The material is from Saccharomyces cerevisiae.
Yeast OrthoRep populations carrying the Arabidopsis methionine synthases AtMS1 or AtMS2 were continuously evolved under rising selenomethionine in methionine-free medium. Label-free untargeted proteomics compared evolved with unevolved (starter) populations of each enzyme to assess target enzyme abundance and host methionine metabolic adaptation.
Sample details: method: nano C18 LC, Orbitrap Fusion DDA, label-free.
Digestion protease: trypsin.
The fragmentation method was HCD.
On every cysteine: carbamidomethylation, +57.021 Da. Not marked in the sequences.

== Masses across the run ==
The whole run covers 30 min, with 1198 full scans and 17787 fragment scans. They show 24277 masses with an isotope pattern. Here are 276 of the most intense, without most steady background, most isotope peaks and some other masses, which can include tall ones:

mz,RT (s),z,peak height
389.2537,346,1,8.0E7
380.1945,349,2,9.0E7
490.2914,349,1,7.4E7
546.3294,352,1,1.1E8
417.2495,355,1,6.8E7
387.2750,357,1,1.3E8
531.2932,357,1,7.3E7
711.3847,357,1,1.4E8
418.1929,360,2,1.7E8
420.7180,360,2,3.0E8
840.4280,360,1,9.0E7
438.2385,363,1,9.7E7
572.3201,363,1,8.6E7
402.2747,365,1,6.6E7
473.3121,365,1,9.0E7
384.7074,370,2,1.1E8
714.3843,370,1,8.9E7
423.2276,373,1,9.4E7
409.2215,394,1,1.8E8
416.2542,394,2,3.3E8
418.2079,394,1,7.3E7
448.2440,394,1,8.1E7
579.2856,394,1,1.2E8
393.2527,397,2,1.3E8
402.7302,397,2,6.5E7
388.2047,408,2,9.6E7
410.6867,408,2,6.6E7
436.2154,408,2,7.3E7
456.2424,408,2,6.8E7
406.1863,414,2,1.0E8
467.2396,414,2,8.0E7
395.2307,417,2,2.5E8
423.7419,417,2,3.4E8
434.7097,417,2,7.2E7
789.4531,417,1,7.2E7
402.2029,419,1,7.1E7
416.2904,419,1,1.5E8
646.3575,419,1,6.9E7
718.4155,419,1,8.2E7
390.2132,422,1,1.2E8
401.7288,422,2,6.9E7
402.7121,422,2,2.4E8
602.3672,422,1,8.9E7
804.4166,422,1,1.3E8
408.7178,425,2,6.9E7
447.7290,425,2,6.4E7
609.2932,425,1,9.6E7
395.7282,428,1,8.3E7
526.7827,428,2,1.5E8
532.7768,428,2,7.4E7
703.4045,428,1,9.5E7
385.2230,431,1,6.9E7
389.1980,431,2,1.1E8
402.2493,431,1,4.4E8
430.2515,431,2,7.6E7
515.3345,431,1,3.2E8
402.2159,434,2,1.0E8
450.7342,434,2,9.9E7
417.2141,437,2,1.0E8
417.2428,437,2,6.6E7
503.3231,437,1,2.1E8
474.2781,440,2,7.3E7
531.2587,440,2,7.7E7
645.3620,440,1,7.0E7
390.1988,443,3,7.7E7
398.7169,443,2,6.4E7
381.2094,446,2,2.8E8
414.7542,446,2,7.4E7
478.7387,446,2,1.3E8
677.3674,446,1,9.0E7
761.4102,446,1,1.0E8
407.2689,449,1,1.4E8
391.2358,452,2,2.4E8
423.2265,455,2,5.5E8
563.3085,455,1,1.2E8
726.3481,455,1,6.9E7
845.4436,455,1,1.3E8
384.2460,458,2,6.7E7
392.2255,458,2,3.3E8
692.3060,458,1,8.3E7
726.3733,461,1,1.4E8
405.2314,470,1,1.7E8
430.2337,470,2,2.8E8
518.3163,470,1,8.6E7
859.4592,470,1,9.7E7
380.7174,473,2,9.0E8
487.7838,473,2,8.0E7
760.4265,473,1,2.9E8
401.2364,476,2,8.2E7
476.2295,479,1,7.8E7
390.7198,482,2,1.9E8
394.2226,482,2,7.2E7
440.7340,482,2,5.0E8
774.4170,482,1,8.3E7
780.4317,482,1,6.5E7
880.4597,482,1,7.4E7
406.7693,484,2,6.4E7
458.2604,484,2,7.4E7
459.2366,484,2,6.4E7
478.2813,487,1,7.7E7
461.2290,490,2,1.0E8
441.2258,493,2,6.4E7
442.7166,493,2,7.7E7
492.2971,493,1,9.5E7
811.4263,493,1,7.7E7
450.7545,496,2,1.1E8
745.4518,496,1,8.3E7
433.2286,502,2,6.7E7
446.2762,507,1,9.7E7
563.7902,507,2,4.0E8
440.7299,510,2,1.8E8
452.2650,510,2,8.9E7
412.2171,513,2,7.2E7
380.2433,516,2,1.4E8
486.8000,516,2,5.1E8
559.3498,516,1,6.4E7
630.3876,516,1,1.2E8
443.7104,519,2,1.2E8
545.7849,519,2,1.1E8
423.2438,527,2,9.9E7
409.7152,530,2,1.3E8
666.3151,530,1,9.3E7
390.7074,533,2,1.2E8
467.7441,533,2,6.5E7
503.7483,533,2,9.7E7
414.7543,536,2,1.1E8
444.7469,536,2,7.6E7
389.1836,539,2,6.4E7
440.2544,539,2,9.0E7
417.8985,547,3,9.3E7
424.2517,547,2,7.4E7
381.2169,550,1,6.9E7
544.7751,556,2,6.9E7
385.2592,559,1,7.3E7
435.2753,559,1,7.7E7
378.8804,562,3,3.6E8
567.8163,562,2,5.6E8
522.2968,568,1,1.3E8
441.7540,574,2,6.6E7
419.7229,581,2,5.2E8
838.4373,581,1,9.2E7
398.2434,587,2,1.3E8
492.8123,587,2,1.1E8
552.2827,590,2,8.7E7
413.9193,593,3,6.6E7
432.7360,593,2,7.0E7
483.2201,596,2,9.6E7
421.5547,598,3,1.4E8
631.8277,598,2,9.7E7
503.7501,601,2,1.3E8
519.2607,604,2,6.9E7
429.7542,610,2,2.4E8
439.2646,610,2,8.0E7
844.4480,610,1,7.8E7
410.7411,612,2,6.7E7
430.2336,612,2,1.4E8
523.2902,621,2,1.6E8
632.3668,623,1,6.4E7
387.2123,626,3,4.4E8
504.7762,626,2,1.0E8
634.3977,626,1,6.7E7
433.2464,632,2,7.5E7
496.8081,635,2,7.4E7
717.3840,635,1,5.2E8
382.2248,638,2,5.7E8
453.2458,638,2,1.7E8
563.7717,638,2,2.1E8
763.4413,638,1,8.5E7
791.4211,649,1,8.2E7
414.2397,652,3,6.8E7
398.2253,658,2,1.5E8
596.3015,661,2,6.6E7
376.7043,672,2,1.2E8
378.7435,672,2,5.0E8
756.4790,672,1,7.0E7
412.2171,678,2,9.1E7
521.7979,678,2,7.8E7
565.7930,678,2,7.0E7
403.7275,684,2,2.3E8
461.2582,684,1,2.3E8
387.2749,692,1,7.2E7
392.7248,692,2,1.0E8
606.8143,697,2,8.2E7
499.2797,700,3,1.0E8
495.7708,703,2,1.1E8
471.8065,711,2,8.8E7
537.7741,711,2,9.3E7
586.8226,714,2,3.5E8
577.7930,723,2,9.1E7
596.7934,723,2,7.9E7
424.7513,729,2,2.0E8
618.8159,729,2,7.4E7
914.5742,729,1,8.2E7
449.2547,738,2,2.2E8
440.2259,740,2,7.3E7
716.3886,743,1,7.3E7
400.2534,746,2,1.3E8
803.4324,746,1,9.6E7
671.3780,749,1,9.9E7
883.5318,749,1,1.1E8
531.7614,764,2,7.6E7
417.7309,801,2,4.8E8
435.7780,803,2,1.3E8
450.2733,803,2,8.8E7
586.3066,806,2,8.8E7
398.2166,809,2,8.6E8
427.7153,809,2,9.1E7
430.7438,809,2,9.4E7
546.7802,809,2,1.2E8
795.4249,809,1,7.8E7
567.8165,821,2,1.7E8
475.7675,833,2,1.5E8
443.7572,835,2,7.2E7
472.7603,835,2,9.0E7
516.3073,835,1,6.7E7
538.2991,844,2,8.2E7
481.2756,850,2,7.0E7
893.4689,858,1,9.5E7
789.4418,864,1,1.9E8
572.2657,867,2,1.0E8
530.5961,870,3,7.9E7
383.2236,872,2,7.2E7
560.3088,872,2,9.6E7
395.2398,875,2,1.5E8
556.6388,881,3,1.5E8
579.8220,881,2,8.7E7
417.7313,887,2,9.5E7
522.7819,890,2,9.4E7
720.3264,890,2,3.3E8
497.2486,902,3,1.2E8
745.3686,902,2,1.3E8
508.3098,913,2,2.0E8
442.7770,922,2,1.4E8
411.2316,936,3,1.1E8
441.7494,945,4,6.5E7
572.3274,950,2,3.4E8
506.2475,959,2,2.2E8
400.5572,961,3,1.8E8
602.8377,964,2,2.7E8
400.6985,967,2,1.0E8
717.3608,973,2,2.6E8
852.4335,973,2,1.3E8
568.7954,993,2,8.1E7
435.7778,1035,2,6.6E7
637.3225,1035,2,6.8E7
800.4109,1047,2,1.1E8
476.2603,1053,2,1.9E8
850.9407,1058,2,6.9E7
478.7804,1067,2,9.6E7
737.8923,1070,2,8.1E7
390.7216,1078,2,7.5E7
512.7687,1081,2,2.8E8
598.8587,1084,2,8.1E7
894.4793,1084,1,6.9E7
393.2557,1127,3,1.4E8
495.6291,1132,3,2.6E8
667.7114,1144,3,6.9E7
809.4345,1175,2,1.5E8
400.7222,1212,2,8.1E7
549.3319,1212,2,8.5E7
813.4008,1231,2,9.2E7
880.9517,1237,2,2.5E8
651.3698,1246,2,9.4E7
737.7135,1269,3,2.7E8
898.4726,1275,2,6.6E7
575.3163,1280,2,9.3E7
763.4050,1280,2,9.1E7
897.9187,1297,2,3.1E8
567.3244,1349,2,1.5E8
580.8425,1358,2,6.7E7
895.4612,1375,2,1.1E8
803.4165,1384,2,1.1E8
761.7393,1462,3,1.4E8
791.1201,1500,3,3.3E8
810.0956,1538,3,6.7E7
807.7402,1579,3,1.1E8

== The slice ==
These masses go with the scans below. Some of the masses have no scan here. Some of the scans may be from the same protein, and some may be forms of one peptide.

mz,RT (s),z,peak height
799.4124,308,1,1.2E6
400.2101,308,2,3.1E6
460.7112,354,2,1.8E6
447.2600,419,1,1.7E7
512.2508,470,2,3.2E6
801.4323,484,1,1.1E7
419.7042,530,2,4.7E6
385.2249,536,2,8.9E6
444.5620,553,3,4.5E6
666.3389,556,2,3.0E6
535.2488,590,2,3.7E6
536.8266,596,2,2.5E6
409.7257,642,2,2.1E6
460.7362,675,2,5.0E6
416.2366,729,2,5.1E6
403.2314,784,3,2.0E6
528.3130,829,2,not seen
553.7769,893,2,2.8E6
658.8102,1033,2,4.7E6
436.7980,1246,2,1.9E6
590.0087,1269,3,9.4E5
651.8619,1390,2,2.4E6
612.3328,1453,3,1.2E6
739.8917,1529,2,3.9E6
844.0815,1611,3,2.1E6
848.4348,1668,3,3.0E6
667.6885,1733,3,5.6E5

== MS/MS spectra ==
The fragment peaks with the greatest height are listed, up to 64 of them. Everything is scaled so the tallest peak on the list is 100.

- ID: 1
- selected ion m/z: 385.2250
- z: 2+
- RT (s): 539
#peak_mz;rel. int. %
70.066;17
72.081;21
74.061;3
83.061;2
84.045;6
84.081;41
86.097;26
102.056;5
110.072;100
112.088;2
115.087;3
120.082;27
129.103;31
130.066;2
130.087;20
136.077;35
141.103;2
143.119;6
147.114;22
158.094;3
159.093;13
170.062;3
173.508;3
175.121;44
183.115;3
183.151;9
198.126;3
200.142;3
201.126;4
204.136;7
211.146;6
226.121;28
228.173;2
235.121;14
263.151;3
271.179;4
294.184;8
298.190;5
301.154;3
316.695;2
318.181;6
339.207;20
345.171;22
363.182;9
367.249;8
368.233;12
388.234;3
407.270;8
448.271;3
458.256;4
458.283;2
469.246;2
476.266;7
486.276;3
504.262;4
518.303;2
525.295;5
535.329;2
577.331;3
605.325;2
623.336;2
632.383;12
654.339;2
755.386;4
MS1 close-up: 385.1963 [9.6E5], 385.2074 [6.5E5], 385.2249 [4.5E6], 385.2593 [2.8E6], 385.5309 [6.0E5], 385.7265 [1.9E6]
Interpretation: unidentified

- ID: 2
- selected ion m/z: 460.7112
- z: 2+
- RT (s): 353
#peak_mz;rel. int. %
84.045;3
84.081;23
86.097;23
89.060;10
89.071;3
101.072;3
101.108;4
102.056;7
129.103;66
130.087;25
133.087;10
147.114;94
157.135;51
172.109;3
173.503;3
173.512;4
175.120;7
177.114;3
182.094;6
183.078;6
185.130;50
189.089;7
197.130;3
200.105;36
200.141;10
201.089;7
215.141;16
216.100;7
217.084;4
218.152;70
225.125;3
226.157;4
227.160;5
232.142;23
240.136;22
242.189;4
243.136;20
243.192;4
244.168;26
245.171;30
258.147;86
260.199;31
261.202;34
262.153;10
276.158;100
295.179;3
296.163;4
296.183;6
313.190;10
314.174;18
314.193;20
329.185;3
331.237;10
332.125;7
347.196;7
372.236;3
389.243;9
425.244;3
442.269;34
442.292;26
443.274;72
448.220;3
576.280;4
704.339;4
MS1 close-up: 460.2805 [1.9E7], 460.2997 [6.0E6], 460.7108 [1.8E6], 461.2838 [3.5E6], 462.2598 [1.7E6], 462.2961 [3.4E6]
Interpretation: SEQQADSR (very likely, 90%)
Protein: Cystathionine beta-synthase (CYS4, P32582)
Peak labels: 262.153 y2, 175.120 y1, 216.100 y4-NH3^2, 189.089 a2, 102.056 imm E, 576.280 y5, 704.339 y6, 217.084 b2, 101.072 imm Q, 448.220 y4, 84.045 imm E-H2O

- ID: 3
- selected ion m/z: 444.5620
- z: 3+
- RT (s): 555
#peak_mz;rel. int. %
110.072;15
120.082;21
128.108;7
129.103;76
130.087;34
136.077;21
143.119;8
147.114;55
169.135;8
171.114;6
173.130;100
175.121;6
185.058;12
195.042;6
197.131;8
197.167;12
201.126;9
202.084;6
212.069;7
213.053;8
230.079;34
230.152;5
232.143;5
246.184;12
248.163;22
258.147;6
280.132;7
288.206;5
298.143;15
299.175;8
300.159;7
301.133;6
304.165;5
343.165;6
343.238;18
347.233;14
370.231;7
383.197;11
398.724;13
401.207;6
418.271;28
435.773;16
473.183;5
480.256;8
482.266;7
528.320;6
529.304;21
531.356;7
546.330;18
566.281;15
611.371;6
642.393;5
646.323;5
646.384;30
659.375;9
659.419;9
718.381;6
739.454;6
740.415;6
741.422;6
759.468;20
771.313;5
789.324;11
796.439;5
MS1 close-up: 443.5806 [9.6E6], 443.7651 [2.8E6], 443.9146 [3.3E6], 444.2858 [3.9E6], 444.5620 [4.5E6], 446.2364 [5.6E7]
Interpretation: SIGDYHSTQPVK (near certain, 99%)
Protein: Phosphoadenosine phosphosulfate reductase (MET16, P18408)
Peak labels: 173.130 a2, 129.103 y1-H2O, 147.114 y1, 130.087 y1-NH3, 136.077 imm Y, 343.238 y3, 566.281 y10^2, 110.072 imm H, 398.724 y7^2, 246.184 y2, 201.126 b2, 659.375 y6, 480.256 y8^2, 258.147 b3, 796.439 y7, 473.183 internal GDYH, 230.152 a3
Likely interfering peptide: KIDAITVK (2+), giving 347.233 y3, 531.356 y5, 642.393 b6, 646.384 y6, 759.468 y7

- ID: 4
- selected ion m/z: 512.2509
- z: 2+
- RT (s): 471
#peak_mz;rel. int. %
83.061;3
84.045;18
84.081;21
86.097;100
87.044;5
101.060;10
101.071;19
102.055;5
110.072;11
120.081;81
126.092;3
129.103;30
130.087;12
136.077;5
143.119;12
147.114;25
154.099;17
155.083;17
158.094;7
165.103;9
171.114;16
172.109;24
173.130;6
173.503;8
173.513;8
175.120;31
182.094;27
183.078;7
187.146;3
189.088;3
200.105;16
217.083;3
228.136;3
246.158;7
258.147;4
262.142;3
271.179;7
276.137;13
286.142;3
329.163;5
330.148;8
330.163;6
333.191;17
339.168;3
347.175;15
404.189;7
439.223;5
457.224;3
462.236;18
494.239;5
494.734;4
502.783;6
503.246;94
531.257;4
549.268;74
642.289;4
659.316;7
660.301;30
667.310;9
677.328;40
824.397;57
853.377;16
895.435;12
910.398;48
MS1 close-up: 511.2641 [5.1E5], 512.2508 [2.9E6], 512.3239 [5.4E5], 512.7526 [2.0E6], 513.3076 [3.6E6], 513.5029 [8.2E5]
Interpretation: QAFQSESAR (near certain, 99%)
Protein: Putative proline--tRNA ligase YHR020W (YHR020W, P38708)
Peak labels: 503.246 precursor-H2O^2, 120.081 imm F, 549.268 y5, 824.397 y7, 677.328 y6, 175.120 y1, 660.301 y6-NH3, 182.094 b2-H2O, 172.109 a2, 101.071 a1, 462.236 y4, 84.045 imm E-H2O, 333.191 y3, 200.105 b2, 347.175 b3, 276.137 internal FQ, 895.435 y8, 330.148 b3-NH3, 158.094 y1-NH3, 183.078 b2-NH3, 404.189 y7-NH3^2, 659.316 y6-H2O, 246.158 y2, 330.163 y6-H2O^2, 329.163 b3-H2O, 102.055 imm E, 531.257 y5-H2O, 457.224 b4-H2O, 217.083 internal SE, 339.168 y6^2, 189.088 internal SE-CO

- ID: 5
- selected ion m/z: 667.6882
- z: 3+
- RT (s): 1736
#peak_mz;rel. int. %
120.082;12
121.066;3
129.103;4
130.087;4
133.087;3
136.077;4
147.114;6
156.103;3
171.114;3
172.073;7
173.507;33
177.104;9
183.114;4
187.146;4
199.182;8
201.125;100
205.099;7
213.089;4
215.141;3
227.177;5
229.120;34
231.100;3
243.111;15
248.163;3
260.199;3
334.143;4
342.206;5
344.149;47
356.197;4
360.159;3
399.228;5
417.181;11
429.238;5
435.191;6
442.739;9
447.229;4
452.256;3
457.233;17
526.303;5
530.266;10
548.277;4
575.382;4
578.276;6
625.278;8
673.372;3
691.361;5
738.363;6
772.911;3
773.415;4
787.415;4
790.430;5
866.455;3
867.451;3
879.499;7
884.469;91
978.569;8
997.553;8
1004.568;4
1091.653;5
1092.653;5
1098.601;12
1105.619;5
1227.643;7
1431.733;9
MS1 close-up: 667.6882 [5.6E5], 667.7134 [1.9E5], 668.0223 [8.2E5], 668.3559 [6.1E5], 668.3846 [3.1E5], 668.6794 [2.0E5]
Interpretation: DIDLIGFETIPNFHELK (near certain, 99%)
Protein: Homocysteine S-methyltransferase 1 (MHT1, Q12525)
Peak labels: 201.125 a2, 884.469 y7, 344.149 b3, 229.120 b2, 457.233 b4, 1098.601 y9, 120.082 imm F, 177.104 internal GF-CO, 1431.733 y12, 442.739 y7^2, 199.182 internal LI-CO, 997.553 y8, 625.278 internal PNFHE, 1227.643 y10, 205.099 internal GF, 435.191 internal GFET, 738.363 internal PNFHEL, 147.114 y1, 526.303 y4, 399.228 internal DLIG, 429.238 a4, 342.206 internal IDL, 227.177 internal LI, 787.415 y6, 334.143 internal GFE, 213.089 internal ET-H2O, 129.103 y1-H2O, 447.229 internal IGFE, 187.146 internal TI-CO, 130.087 y1-NH3, 773.415 y13^2 iso1, 772.911 y13^2, 171.114 internal IG, 260.199 y2, 867.451 y7-H2O iso1, 673.372 y5, 866.455 y7-H2O, 215.141 internal TI, 231.100 internal ET

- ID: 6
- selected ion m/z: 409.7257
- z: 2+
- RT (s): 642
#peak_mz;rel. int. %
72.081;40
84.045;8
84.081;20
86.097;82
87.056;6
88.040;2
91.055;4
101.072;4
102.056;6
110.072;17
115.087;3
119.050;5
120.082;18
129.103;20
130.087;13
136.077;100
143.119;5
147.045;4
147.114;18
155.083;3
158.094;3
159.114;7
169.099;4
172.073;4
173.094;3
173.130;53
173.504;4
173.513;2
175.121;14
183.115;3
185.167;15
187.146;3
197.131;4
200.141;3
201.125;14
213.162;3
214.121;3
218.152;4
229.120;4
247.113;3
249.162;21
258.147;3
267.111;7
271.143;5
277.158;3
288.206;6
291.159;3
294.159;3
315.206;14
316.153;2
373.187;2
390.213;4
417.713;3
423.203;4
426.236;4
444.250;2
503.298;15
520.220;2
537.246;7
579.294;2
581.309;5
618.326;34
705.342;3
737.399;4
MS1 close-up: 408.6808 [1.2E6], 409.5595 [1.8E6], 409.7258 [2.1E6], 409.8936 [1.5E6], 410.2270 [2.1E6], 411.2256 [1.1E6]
Interpretation: SLDLNTR (very likely, 95%)
Protein: 26S proteasome regulatory subunit RPN5 (RPN5, Q12250)
Peak labels: 86.097 imm L/I, 173.130 a2, 618.326 y5, 503.298 y4, 175.121 y1, 201.125 b2, 87.056 imm N, 390.213 y3, 158.094 y1-NH3, 183.115 b2-H2O, 316.153 b3, 373.187 y3-NH3, 88.040 imm D

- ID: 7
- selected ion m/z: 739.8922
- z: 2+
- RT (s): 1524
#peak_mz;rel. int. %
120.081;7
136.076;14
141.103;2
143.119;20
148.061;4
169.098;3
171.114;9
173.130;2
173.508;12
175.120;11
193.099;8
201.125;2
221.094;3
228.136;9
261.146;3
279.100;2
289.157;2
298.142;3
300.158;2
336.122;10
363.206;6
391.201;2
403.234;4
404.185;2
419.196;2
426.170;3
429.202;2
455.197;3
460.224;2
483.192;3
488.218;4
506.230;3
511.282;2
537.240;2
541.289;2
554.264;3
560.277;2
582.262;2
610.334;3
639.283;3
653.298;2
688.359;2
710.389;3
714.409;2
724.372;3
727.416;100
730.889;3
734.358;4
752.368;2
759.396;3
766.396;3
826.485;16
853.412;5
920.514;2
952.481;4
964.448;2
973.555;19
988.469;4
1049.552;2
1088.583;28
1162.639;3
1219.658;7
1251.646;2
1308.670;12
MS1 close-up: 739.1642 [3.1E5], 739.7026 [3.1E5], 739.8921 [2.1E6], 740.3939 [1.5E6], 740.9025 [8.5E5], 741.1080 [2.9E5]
Interpretation: GIGYDFVPQVLDR (near certain, 99%)
Protein: Cystathionine beta-synthase (CYS4, P32582)
Peak labels: 727.416 y6, 1088.583 y9, 143.119 a2, 973.555 y8, 826.485 y7, 136.076 imm Y, 1308.670 y11, 175.120 y1, 336.122 internal GYD, 171.114 b2, 228.136 b3, 193.099 internal GY-CO, 120.081 imm F, 363.206 a4, 403.234 y3, 488.218 b5-H2O, 734.358 b7-H2O, 710.389 y6-NH3, 483.192 internal GYDF, 506.230 b5, 426.170 internal YDF, 221.094 internal GY, 730.889 precursor-H2O^2, 724.372 a7, 1251.646 y10, 653.298 b6, 752.368 b7, 279.100 internal YD, 391.201 b4

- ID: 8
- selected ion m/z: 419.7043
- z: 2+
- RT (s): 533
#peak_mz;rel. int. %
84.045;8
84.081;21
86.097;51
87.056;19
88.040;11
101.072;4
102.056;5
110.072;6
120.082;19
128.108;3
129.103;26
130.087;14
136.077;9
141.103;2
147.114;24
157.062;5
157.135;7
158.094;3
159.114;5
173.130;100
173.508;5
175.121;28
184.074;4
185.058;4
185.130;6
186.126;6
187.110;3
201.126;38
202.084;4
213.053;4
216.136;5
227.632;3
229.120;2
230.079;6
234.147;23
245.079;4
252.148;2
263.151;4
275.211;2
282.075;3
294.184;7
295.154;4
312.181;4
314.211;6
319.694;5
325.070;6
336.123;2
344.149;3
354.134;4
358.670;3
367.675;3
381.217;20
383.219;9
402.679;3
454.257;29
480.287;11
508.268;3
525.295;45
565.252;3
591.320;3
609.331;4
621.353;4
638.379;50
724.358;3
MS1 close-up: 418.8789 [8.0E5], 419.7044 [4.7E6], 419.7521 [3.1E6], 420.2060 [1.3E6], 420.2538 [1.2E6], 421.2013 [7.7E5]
Interpretation: NDEVFSK (near certain, 99%)
Protein: Protein APA1 (APA1, P16550)
Peak labels: 129.103 y1-H2O, 147.114 y1, 234.147 y2, 84.081 imm K-NH3, 381.217 y3, 120.082 imm F, 87.056 a1, 130.087 y1-NH3, 88.040 imm D, 480.287 y4, 84.045 imm E-H2O, 230.079 b2, 102.056 imm E, 216.136 y2-H2O, 202.084 a2, 213.053 b2-NH3, 609.331 y5, 591.320 y5-H2O, 724.358 y6, 344.149 internal DEV

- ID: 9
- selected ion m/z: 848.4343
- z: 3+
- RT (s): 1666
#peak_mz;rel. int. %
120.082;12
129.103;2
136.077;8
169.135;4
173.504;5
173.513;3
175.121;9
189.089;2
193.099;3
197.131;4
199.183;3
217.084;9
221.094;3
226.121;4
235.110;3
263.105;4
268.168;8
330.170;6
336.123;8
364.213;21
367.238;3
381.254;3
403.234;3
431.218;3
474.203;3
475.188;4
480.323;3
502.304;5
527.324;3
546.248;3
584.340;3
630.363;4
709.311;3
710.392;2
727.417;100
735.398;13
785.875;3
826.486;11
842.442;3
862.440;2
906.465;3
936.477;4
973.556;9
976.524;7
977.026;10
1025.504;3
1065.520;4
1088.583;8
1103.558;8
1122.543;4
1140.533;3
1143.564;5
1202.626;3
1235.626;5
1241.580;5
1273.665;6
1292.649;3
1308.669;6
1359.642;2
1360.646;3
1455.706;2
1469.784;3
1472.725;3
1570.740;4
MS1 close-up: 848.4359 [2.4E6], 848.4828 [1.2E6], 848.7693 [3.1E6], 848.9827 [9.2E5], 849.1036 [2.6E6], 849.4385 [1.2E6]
Relative to scan 7, the neutral mass is about 1064.51 Da heavier. The peaks in common include scan 7's y1, y3, y6, y7, y8, y9 and y11. Moved by the same mass: that scan's b2 to 1235.626 (b11 here), b3 to 1292.649 (b12 here), b4 to 1455.706 (b13 here), b5 to 1570.740 (b14 here).
Interpretation: TDITDYKVEGIGYDFVPQVLDR (near certain, 99%)
Protein: Cystathionine beta-synthase (CYS4, P32582)
Peak labels: 727.417 y6, 364.213 y6^2, 120.082 imm F, 826.486 y7, 217.084 b2, 175.121 y1, 973.556 y8, 136.077 imm Y, 1088.583 y9, 336.123 internal GYD, 1308.669 y11, 330.170 b3, 502.304 y4, 1235.626 b11, 1570.740 b14, 1065.520 b9, 1122.543 b10, 226.121 internal PQ, 169.135 internal VP-CO, 263.105 internal DF, 197.131 internal VP, 630.363 y5, 936.477 b8, 431.218 b4, 785.875 b14^2, 403.234 y3, 546.248 b5, 235.110 internal DF-CO, 709.311 b6, 1292.649 b12, 221.094 internal GY, 193.099 internal GY-CO, 189.089 a2, 710.392 y6-NH3, 1455.706 b13

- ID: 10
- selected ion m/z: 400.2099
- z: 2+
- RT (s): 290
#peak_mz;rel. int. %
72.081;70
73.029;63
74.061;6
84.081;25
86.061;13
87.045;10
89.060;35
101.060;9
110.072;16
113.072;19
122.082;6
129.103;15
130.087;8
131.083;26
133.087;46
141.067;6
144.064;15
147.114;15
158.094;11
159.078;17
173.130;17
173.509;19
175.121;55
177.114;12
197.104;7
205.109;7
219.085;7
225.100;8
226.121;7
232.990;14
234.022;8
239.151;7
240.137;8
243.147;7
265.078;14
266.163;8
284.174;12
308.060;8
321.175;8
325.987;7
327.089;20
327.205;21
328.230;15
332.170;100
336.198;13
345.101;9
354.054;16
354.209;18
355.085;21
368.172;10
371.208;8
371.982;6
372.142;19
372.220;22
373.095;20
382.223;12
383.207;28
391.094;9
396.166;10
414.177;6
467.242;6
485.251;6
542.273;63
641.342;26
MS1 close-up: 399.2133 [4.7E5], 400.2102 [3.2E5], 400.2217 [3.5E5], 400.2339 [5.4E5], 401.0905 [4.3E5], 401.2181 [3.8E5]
Interpretation: GTVGNSHK (near certain, 99%)
Protein: Large ribosomal subunit protein uL5A (RPL11A, P0C0W9) (or a close relative)
Peak labels: 72.081 imm V, 542.273 y5, 131.083 a2, 641.342 y6, 84.081 imm K-NH3, 159.078 b2, 110.072 imm H, 147.114 y1, 129.103 y1-H2O, 284.174 y2, 396.166 internal GNSH, 130.087 y1-NH3, 321.175 y6^2, 240.137 b3-H2O, 371.208 y3, 266.163 y2-H2O, 467.242 y4-H2O, 485.251 y4, 141.067 b2-H2O, 74.061 imm T

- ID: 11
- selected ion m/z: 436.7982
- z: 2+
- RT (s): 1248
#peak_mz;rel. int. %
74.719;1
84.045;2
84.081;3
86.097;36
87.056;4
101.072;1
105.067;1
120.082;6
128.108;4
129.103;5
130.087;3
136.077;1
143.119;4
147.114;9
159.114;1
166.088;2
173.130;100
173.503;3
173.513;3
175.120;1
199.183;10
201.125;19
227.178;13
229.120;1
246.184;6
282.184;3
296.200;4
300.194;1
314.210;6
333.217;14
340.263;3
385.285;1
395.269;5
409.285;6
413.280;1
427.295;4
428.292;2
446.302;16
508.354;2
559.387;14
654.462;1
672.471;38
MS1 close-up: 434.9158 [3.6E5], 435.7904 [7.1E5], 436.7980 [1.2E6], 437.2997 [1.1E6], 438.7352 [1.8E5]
Interpretation: SILLLSVK (near certain, 99%)
Protein: Actin-related protein 2/3 complex subunit 2 (ARC35, P53731)
Peak labels: 173.130 a2, 672.471 y6, 86.097 imm L/I, 201.125 b2, 446.302 y4, 559.387 y5, 333.217 y3, 227.178 internal IL, 199.183 internal IL-CO, 147.114 y1, 409.285 b4-H2O, 314.210 b3, 246.184 y2, 129.103 y1-H2O, 427.295 b4, 296.200 b3-H2O, 84.081 imm K-NH3, 340.263 internal ILL, 282.184 internal LSV-H2O, 130.087 y1-NH3, 428.292 y4-H2O, 413.280 internal LLSV, 654.462 y6-H2O, 300.194 internal LSV

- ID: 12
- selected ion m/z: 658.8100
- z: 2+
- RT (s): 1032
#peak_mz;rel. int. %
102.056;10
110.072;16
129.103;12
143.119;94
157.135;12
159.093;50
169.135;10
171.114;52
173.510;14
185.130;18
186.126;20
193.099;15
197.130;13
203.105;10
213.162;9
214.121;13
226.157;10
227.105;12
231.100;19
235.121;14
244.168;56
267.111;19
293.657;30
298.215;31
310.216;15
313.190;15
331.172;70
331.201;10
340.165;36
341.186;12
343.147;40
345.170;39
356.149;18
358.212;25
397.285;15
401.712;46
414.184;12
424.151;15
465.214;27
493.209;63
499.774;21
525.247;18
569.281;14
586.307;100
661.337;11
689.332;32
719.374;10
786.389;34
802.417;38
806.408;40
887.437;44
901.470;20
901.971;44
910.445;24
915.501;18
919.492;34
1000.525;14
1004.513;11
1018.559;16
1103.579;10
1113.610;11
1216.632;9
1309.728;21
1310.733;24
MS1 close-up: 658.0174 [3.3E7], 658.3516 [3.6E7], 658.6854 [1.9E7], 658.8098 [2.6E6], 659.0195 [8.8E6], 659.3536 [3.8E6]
Interpretation: GYWGTNLGQPHS (toss-up, 50%)
Protein: Small ribosomal subunit protein uS5 (RPS2, P25443), if the peptide is right
Peak labels: 159.093 imm W, 340.165 y3, 910.445 y9, 525.247 y5, 110.072 imm H, 193.099 a2

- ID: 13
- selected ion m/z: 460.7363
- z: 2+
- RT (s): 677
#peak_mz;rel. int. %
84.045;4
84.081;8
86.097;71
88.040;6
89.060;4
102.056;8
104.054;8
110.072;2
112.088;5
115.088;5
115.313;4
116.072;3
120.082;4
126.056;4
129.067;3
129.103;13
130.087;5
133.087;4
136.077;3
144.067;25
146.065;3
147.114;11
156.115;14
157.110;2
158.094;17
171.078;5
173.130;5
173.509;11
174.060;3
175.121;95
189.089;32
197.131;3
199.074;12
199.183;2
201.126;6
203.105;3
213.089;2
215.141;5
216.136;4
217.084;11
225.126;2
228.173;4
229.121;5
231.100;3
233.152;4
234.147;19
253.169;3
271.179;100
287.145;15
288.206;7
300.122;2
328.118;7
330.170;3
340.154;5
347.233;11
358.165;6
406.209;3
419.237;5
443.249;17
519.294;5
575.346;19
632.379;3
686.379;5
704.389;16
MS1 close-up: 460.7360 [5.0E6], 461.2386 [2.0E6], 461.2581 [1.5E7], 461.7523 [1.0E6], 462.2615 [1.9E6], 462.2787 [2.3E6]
Interpretation: DTEIDLSK (near certain, 99%)
Protein: Very-long-chain enoyl-CoA reductase (TSC13, Q99190)
Peak labels: 86.097 imm L/I, 189.089 a2, 234.147 y2, 575.346 y5, 704.389 y6, 129.103 y1-H2O, 199.074 b2-H2O, 147.114 y1, 347.233 y3, 217.084 b2, 102.056 imm E, 84.081 imm K-NH3, 328.118 b3-H2O, 358.165 internal EID, 88.040 a1, 686.379 y6-H2O, 340.154 internal EID-H2O, 130.087 y1-NH3, 84.045 imm E-H2O, 216.136 y2-H2O

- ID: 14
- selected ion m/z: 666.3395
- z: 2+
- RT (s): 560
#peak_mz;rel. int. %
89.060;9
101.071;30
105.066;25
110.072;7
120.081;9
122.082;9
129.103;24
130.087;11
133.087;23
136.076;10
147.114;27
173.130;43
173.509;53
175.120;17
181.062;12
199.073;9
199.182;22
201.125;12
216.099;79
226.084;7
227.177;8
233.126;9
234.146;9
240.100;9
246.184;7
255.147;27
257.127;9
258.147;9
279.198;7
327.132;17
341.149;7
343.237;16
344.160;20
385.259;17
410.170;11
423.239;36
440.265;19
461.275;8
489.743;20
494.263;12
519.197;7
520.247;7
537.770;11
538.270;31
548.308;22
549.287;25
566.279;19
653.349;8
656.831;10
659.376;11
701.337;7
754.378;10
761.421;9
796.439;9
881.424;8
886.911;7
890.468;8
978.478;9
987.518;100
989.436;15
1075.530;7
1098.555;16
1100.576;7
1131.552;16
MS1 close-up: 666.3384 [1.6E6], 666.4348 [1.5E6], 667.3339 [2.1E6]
The same neutral mass as scan 3, at another charge and at about the same time. Shared peaks include scan 3's b2, b3, y1, y2, y3, y6, y7 and y10^2.
Interpretation: SIGDYHSTQPVK (near certain, 99%)
Protein: Phosphoadenosine phosphosulfate reductase (MET16, P18408)
Peak labels: 173.130 a2, 101.071 imm Q, 147.114 y1, 129.103 y1-H2O, 566.279 y10^2, 1131.552 y10, 343.237 y3, 989.436 b9, 201.125 b2, 537.770 y9^2, 130.087 y1-NH3, 659.376 y6, 136.076 imm Y, 796.439 y7, 258.147 b3, 110.072 imm H, 246.184 y2

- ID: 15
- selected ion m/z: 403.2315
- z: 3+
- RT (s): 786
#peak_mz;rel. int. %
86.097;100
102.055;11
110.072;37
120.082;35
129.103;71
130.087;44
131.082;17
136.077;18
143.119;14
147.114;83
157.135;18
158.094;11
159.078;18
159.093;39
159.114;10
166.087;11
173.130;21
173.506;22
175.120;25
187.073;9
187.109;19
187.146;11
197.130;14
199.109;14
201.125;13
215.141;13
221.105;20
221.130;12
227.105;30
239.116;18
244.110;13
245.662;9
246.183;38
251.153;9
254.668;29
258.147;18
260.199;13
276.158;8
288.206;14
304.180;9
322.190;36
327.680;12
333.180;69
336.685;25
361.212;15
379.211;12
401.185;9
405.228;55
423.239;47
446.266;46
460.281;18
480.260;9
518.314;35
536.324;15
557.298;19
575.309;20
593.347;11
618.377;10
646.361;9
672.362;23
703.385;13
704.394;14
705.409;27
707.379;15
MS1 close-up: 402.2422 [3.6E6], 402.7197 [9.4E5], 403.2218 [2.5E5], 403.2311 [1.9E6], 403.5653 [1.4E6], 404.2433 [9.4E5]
Interpretation: AIHTIPEIGEK (near certain, 99%)
Protein: Ribonucleoside-diphosphate reductase small chain 1 (RNR2, P09938)
Peak labels: 86.097 imm L/I, 147.114 y1, 129.103 y1-H2O, 333.180 y3, 405.228 b4-H2O, 423.239 b4, 446.266 y4, 130.087 y1-NH3, 110.072 imm H, 322.190 b3, 518.314 b5-H2O, 227.105 internal PE, 336.685 y6^2, 672.362 y6, 575.309 y5, 221.105 internal HT-H2O, 557.298 y5-H2O, 258.147 y2-H2O, 159.078 internal GE-CO, 157.135 a2, 239.116 internal HT, 536.324 b5, 199.109 internal PE-CO, 197.130 internal TI-H2O, 215.141 internal TI, 327.680 y6-H2O^2, 187.146 internal TI-CO, 102.055 imm E, 251.153 internal IH, 304.180 b3-H2O, 187.073 internal GE, 276.158 y2

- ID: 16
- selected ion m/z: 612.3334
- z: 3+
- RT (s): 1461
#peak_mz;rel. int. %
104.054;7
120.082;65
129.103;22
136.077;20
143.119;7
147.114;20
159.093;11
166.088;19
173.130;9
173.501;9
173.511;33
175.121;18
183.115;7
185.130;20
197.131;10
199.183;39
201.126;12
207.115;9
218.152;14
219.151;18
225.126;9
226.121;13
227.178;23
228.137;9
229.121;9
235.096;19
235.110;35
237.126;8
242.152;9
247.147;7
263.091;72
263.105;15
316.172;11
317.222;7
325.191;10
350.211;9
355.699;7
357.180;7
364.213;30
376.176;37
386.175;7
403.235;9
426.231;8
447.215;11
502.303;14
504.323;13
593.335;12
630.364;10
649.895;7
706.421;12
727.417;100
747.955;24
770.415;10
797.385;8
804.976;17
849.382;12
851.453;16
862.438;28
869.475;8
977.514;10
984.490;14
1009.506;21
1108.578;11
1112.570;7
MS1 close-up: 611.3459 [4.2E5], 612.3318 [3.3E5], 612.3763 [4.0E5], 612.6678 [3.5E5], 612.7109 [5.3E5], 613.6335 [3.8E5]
Relative to scan 7, this peptide measures about 356.21 Da heavier. The peaks in common include that scan's y1, y3 and y6. Shifted by that mass: scan 7's b5 to 862.438 (b8 here), b6 to 1009.506 (b9 here), b7 to 1108.578 (b10 here).
Interpretation: KVEGIGYDFVPQVLDR (very likely, 90%)
Protein: Cystathionine beta-synthase (CYS4, P32582)
Peak labels: 727.417 y6, 120.082 imm F, 364.213 y6^2, 862.438 b8, 1009.506 b9, 136.077 imm Y, 175.121 y1, 502.303 y4, 1108.578 b10, 325.191 internal VPQ, 630.364 y5, 228.137 internal GIG, 403.235 y3, 357.180 internal EGIG, 355.699 y6-NH3^2

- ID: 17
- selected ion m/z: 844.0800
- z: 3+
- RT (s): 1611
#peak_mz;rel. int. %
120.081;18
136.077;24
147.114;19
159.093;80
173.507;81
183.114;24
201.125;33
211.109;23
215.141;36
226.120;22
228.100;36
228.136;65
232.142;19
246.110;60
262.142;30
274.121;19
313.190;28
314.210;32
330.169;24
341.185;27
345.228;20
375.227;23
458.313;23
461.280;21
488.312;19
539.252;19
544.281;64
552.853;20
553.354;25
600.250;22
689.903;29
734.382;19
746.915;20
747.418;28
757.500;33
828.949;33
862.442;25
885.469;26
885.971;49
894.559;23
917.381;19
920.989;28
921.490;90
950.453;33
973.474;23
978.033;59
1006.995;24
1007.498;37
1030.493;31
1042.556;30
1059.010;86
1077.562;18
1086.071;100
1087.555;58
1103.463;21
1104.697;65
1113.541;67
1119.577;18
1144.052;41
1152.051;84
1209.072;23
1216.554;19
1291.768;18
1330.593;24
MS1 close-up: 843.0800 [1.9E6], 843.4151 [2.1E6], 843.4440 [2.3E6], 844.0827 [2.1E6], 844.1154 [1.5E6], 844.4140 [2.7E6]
Interpretation: INWGNFDRPDDLPQQMDILDK (near certain, 99%)
Protein: Aromatic amino acid aminotransferase 2 (ARO9, P38840)
Peak labels: 1059.010 y18^2, 1152.051 y19^2, 159.093 imm W, 228.136 b2, 544.281 y9^2, 1087.555 y9, 1030.493 y17^2, 262.142 y2, 862.442 y7, 1330.593 b11, 211.109 b2-NH3, 973.474 y16^2, 375.227 y3, 1209.072 y20^2, 600.250 internal PQQMD, 147.114 y1, 488.312 y4, 734.382 y6, 120.081 imm F

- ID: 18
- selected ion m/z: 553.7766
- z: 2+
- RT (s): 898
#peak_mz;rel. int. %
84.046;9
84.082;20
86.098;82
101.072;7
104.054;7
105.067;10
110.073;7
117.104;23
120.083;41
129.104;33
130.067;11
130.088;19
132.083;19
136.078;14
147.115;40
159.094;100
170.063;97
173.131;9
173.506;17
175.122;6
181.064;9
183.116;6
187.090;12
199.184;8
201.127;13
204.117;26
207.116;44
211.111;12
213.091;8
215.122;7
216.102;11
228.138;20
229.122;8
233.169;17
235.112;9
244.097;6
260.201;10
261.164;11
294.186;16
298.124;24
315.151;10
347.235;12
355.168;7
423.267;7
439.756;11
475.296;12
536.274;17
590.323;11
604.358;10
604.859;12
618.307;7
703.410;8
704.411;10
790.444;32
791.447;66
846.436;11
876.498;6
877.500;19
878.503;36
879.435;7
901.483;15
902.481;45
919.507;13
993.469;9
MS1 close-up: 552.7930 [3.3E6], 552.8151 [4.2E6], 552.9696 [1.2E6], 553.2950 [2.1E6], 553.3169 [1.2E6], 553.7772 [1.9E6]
Interpretation: LDDWETTVK (very likely, 95%)
Protein: Homocysteine S-methyltransferase 1 (MHT1, Q12525)
Peak labels: 159.094 imm W, 86.098 imm L/I, 147.115 y1, 84.082 imm K-NH3, 130.088 y1-NH3, 201.127 a2, 347.235 y3, 211.111 b2-H2O, 84.046 imm E-H2O, 993.469 y8, 229.122 b2

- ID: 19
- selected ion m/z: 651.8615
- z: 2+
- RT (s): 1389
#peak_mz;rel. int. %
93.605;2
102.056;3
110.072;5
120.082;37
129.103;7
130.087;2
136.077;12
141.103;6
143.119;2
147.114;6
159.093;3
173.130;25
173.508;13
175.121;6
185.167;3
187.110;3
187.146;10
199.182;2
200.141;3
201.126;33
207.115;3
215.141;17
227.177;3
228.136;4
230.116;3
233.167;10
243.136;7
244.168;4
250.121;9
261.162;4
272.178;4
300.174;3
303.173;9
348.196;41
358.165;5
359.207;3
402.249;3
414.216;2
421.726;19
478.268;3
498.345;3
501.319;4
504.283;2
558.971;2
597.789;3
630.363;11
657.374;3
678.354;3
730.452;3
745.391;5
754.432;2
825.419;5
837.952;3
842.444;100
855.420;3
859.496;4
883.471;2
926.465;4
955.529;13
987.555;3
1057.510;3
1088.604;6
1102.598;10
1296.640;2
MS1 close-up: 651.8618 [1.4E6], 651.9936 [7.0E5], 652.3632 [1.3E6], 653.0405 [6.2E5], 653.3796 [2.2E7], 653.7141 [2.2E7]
Interpretation: SLFLPDEVINR (near certain, 99%)
Protein: Glutamate--cysteine ligase (GSH1, P32477)
Peak labels: 842.444 y7, 348.196 b3, 120.082 imm F, 201.126 b2, 173.130 a2, 421.726 y7^2, 955.529 y8, 630.363 y5, 1102.598 y9, 233.167 internal LF-CO, 175.121 y1, 745.391 y6, 825.419 y7-NH3, 501.319 y4, 228.136 internal IN, 261.162 internal LF, 200.141 internal IN-CO, 478.268 y8^2, 102.056 imm E, 402.249 y3, 883.471 b8-H2O

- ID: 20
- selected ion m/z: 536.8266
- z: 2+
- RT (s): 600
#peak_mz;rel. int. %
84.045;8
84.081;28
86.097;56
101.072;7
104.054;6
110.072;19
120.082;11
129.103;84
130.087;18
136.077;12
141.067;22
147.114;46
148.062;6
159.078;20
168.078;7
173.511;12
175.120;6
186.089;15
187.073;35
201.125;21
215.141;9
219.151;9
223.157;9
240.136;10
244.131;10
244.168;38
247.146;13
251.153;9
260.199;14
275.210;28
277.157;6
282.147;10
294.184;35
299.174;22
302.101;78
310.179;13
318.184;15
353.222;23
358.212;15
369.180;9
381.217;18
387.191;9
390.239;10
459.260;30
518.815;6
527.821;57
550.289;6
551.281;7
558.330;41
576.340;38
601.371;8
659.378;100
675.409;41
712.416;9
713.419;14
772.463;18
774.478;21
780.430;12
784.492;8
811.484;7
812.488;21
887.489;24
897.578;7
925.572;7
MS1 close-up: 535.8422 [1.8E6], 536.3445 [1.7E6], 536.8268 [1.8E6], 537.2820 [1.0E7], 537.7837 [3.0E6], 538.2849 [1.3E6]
Interpretation: QGLVVSVDKK (near certain, 99%)
Protein: Multiprotein-bridging factor 1 (MBF1, O14467)
Peak labels: 129.103 y1-H2O, 527.821 precursor-H2O^2, 86.097 imm L/I, 147.114 y1, 675.409 y6, 558.330 y5-H2O, 576.340 y5, 275.210 y2, 84.081 imm K-NH3, 299.174 b3, 774.478 y7, 130.087 y1-NH3, 381.217 b4-NH3, 186.089 b2, 780.430 b8-H2O, 390.239 y3, 282.147 b3-NH3, 84.045 imm Q-NH3, 168.078 b2-H2O, 101.072 a1

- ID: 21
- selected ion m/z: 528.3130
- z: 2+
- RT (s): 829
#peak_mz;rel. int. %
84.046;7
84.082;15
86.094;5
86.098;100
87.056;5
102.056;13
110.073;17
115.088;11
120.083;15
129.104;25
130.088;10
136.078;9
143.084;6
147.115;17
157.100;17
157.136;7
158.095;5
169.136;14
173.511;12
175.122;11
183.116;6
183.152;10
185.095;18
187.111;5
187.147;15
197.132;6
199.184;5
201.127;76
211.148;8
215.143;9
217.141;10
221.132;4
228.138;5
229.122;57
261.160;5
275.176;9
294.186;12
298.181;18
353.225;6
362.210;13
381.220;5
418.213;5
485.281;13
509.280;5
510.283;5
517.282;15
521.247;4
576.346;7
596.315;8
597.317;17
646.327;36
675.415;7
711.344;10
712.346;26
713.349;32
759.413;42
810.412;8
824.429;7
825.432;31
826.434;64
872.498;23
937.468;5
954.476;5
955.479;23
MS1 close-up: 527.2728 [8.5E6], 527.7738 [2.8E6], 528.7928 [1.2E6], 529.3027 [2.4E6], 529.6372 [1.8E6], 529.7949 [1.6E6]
Compared with scan 20, this peptide measures about 17.03 Da lighter. Recurring here: that scan's y1, y5 and y6.
Interpretation: (-17.03)-QGLVVSVDKK (very likely, 90%)
Protein: Multiprotein-bridging factor 1 (MBF1, O14467)
Peak labels: 86.098 imm L/I, 147.115 y1, 84.082 imm K-NH3, 130.088 y1-NH3, 84.046 a1, 675.415 y6, 576.346 y5, 381.220 b4

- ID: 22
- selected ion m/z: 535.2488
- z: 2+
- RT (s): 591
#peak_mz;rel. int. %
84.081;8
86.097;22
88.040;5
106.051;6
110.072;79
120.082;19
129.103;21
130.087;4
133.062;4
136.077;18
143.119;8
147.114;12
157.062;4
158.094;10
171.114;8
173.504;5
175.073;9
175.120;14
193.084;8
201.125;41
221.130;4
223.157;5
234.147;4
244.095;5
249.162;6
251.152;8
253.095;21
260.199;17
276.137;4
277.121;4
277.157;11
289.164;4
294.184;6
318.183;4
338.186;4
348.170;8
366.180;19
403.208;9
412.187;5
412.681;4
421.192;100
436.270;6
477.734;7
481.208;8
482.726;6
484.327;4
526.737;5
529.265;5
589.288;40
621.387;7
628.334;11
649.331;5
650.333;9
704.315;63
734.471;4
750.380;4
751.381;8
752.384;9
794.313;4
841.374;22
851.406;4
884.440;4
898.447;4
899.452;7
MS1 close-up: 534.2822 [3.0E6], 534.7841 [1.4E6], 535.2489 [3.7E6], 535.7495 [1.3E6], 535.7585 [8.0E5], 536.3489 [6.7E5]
Interpretation: DIHDWNNR (near certain, 99%)
Protein: Ribonucleoside-diphosphate reductase small chain 1 (RNR2, P09938)
Peak labels: 421.192 y6^2, 110.072 imm H, 704.315 y5, 201.125 a2, 589.288 y4, 841.374 y6, 86.097 imm L/I, 253.095 internal HD, 366.180 b3, 175.120 y1, 158.094 y1-NH3, 403.208 y3, 348.170 b3-H2O, 481.208 b4, 251.152 internal IH, 477.734 y7^2, 223.157 internal IH-CO, 412.187 y6-H2O^2, 526.737 precursor-NH3^2, 88.040 a1, 289.164 y2, 412.681 y6-NH3^2, 338.186 a3

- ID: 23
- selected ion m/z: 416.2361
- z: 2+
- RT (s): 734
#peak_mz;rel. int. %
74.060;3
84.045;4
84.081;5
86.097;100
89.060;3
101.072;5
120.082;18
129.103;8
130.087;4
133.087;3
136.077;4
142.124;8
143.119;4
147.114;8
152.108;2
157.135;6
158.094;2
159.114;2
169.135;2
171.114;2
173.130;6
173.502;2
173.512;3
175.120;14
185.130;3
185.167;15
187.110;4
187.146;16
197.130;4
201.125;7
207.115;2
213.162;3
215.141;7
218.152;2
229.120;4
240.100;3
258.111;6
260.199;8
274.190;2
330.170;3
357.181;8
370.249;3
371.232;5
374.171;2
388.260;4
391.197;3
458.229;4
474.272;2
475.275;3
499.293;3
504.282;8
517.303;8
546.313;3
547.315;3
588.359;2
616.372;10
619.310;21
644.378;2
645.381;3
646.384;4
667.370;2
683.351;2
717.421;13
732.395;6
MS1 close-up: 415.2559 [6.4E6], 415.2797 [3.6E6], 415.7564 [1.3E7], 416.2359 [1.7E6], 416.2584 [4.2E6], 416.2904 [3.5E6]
Interpretation: VLDITDR (near certain, 98%)
Protein: Benzil reductase ((S)-benzoin forming) IRC24 (IRC24, P40580)
Peak labels: 86.097 imm L/I, 619.310 y5, 187.146 internal IT-CO, 185.167 a2, 175.120 y1, 504.282 y4, 215.141 internal IT, 201.125 internal LD-CO, 732.395 y6, 229.120 internal LD, 197.130 internal IT-H2O, 213.162 b2, 391.197 y3, 330.170 internal DIT, 74.060 imm T, 158.094 y1-NH3, 374.171 y3-NH3

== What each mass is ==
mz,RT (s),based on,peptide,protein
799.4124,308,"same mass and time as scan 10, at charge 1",GTVGNSHK,RPL11A (or a close relative)
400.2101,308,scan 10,GTVGNSHK,RPL11A (or a close relative)
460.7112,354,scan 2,SEQQADSR,CYS4
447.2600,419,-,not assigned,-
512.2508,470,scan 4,QAFQSESAR,YHR020W
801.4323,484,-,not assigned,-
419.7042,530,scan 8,NDEVFSK,APA1
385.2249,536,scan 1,not assigned,-
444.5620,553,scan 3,SIGDYHSTQPVK,MET16
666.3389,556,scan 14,SIGDYHSTQPVK,MET16
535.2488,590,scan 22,DIHDWNNR,RNR2
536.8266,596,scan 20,QGLVVSVDKK,MBF1
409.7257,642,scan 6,SLDLNTR,RPN5
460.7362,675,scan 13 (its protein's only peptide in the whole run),DTEIDLSK,TSC13 (rests on one peptide)
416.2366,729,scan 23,VLDITDR,IRC24
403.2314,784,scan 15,AIHTIPEIGEK,RNR2
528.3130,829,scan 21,(-17.03)-QGLVVSVDKK,MBF1
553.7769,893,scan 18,LDDWETTVK,MHT1
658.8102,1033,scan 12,GYWGTNLGQPHS (only a guess),"RPS2, if the peptide is right"
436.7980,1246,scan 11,SILLLSVK,ARC35
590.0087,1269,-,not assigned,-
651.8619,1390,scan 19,SLFLPDEVINR,GSH1
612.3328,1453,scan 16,KVEGIGYDFVPQVLDR,CYS4
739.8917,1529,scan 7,GIGYDFVPQVLDR,CYS4
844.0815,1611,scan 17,INWGNFDRPDDLPQQMDILDK,ARO9
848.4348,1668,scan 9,TDITDYKVEGIGYDFVPQVLDR,CYS4
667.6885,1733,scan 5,DIDLIGFETIPNFHELK,MHT1

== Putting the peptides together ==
- Scans 2, 7, 9 and 16: 4 peptides of Cystathionine beta-synthase (CYS4, P32582). These scans cover residues 4-11 and 236-257 of its 507 residues.
- Scans 5 and 18: 2 peptides of Homocysteine S-methyltransferase 1 (MHT1, Q12525). These scans cover residues 165-181 and 284-292 of its 324 residues.
- Scans 15 and 22: 2 peptides of Ribonucleoside-diphosphate reductase small chain 1 (RNR2, P09938). These scans cover residues 118-125 and 203-213 of its 399 residues.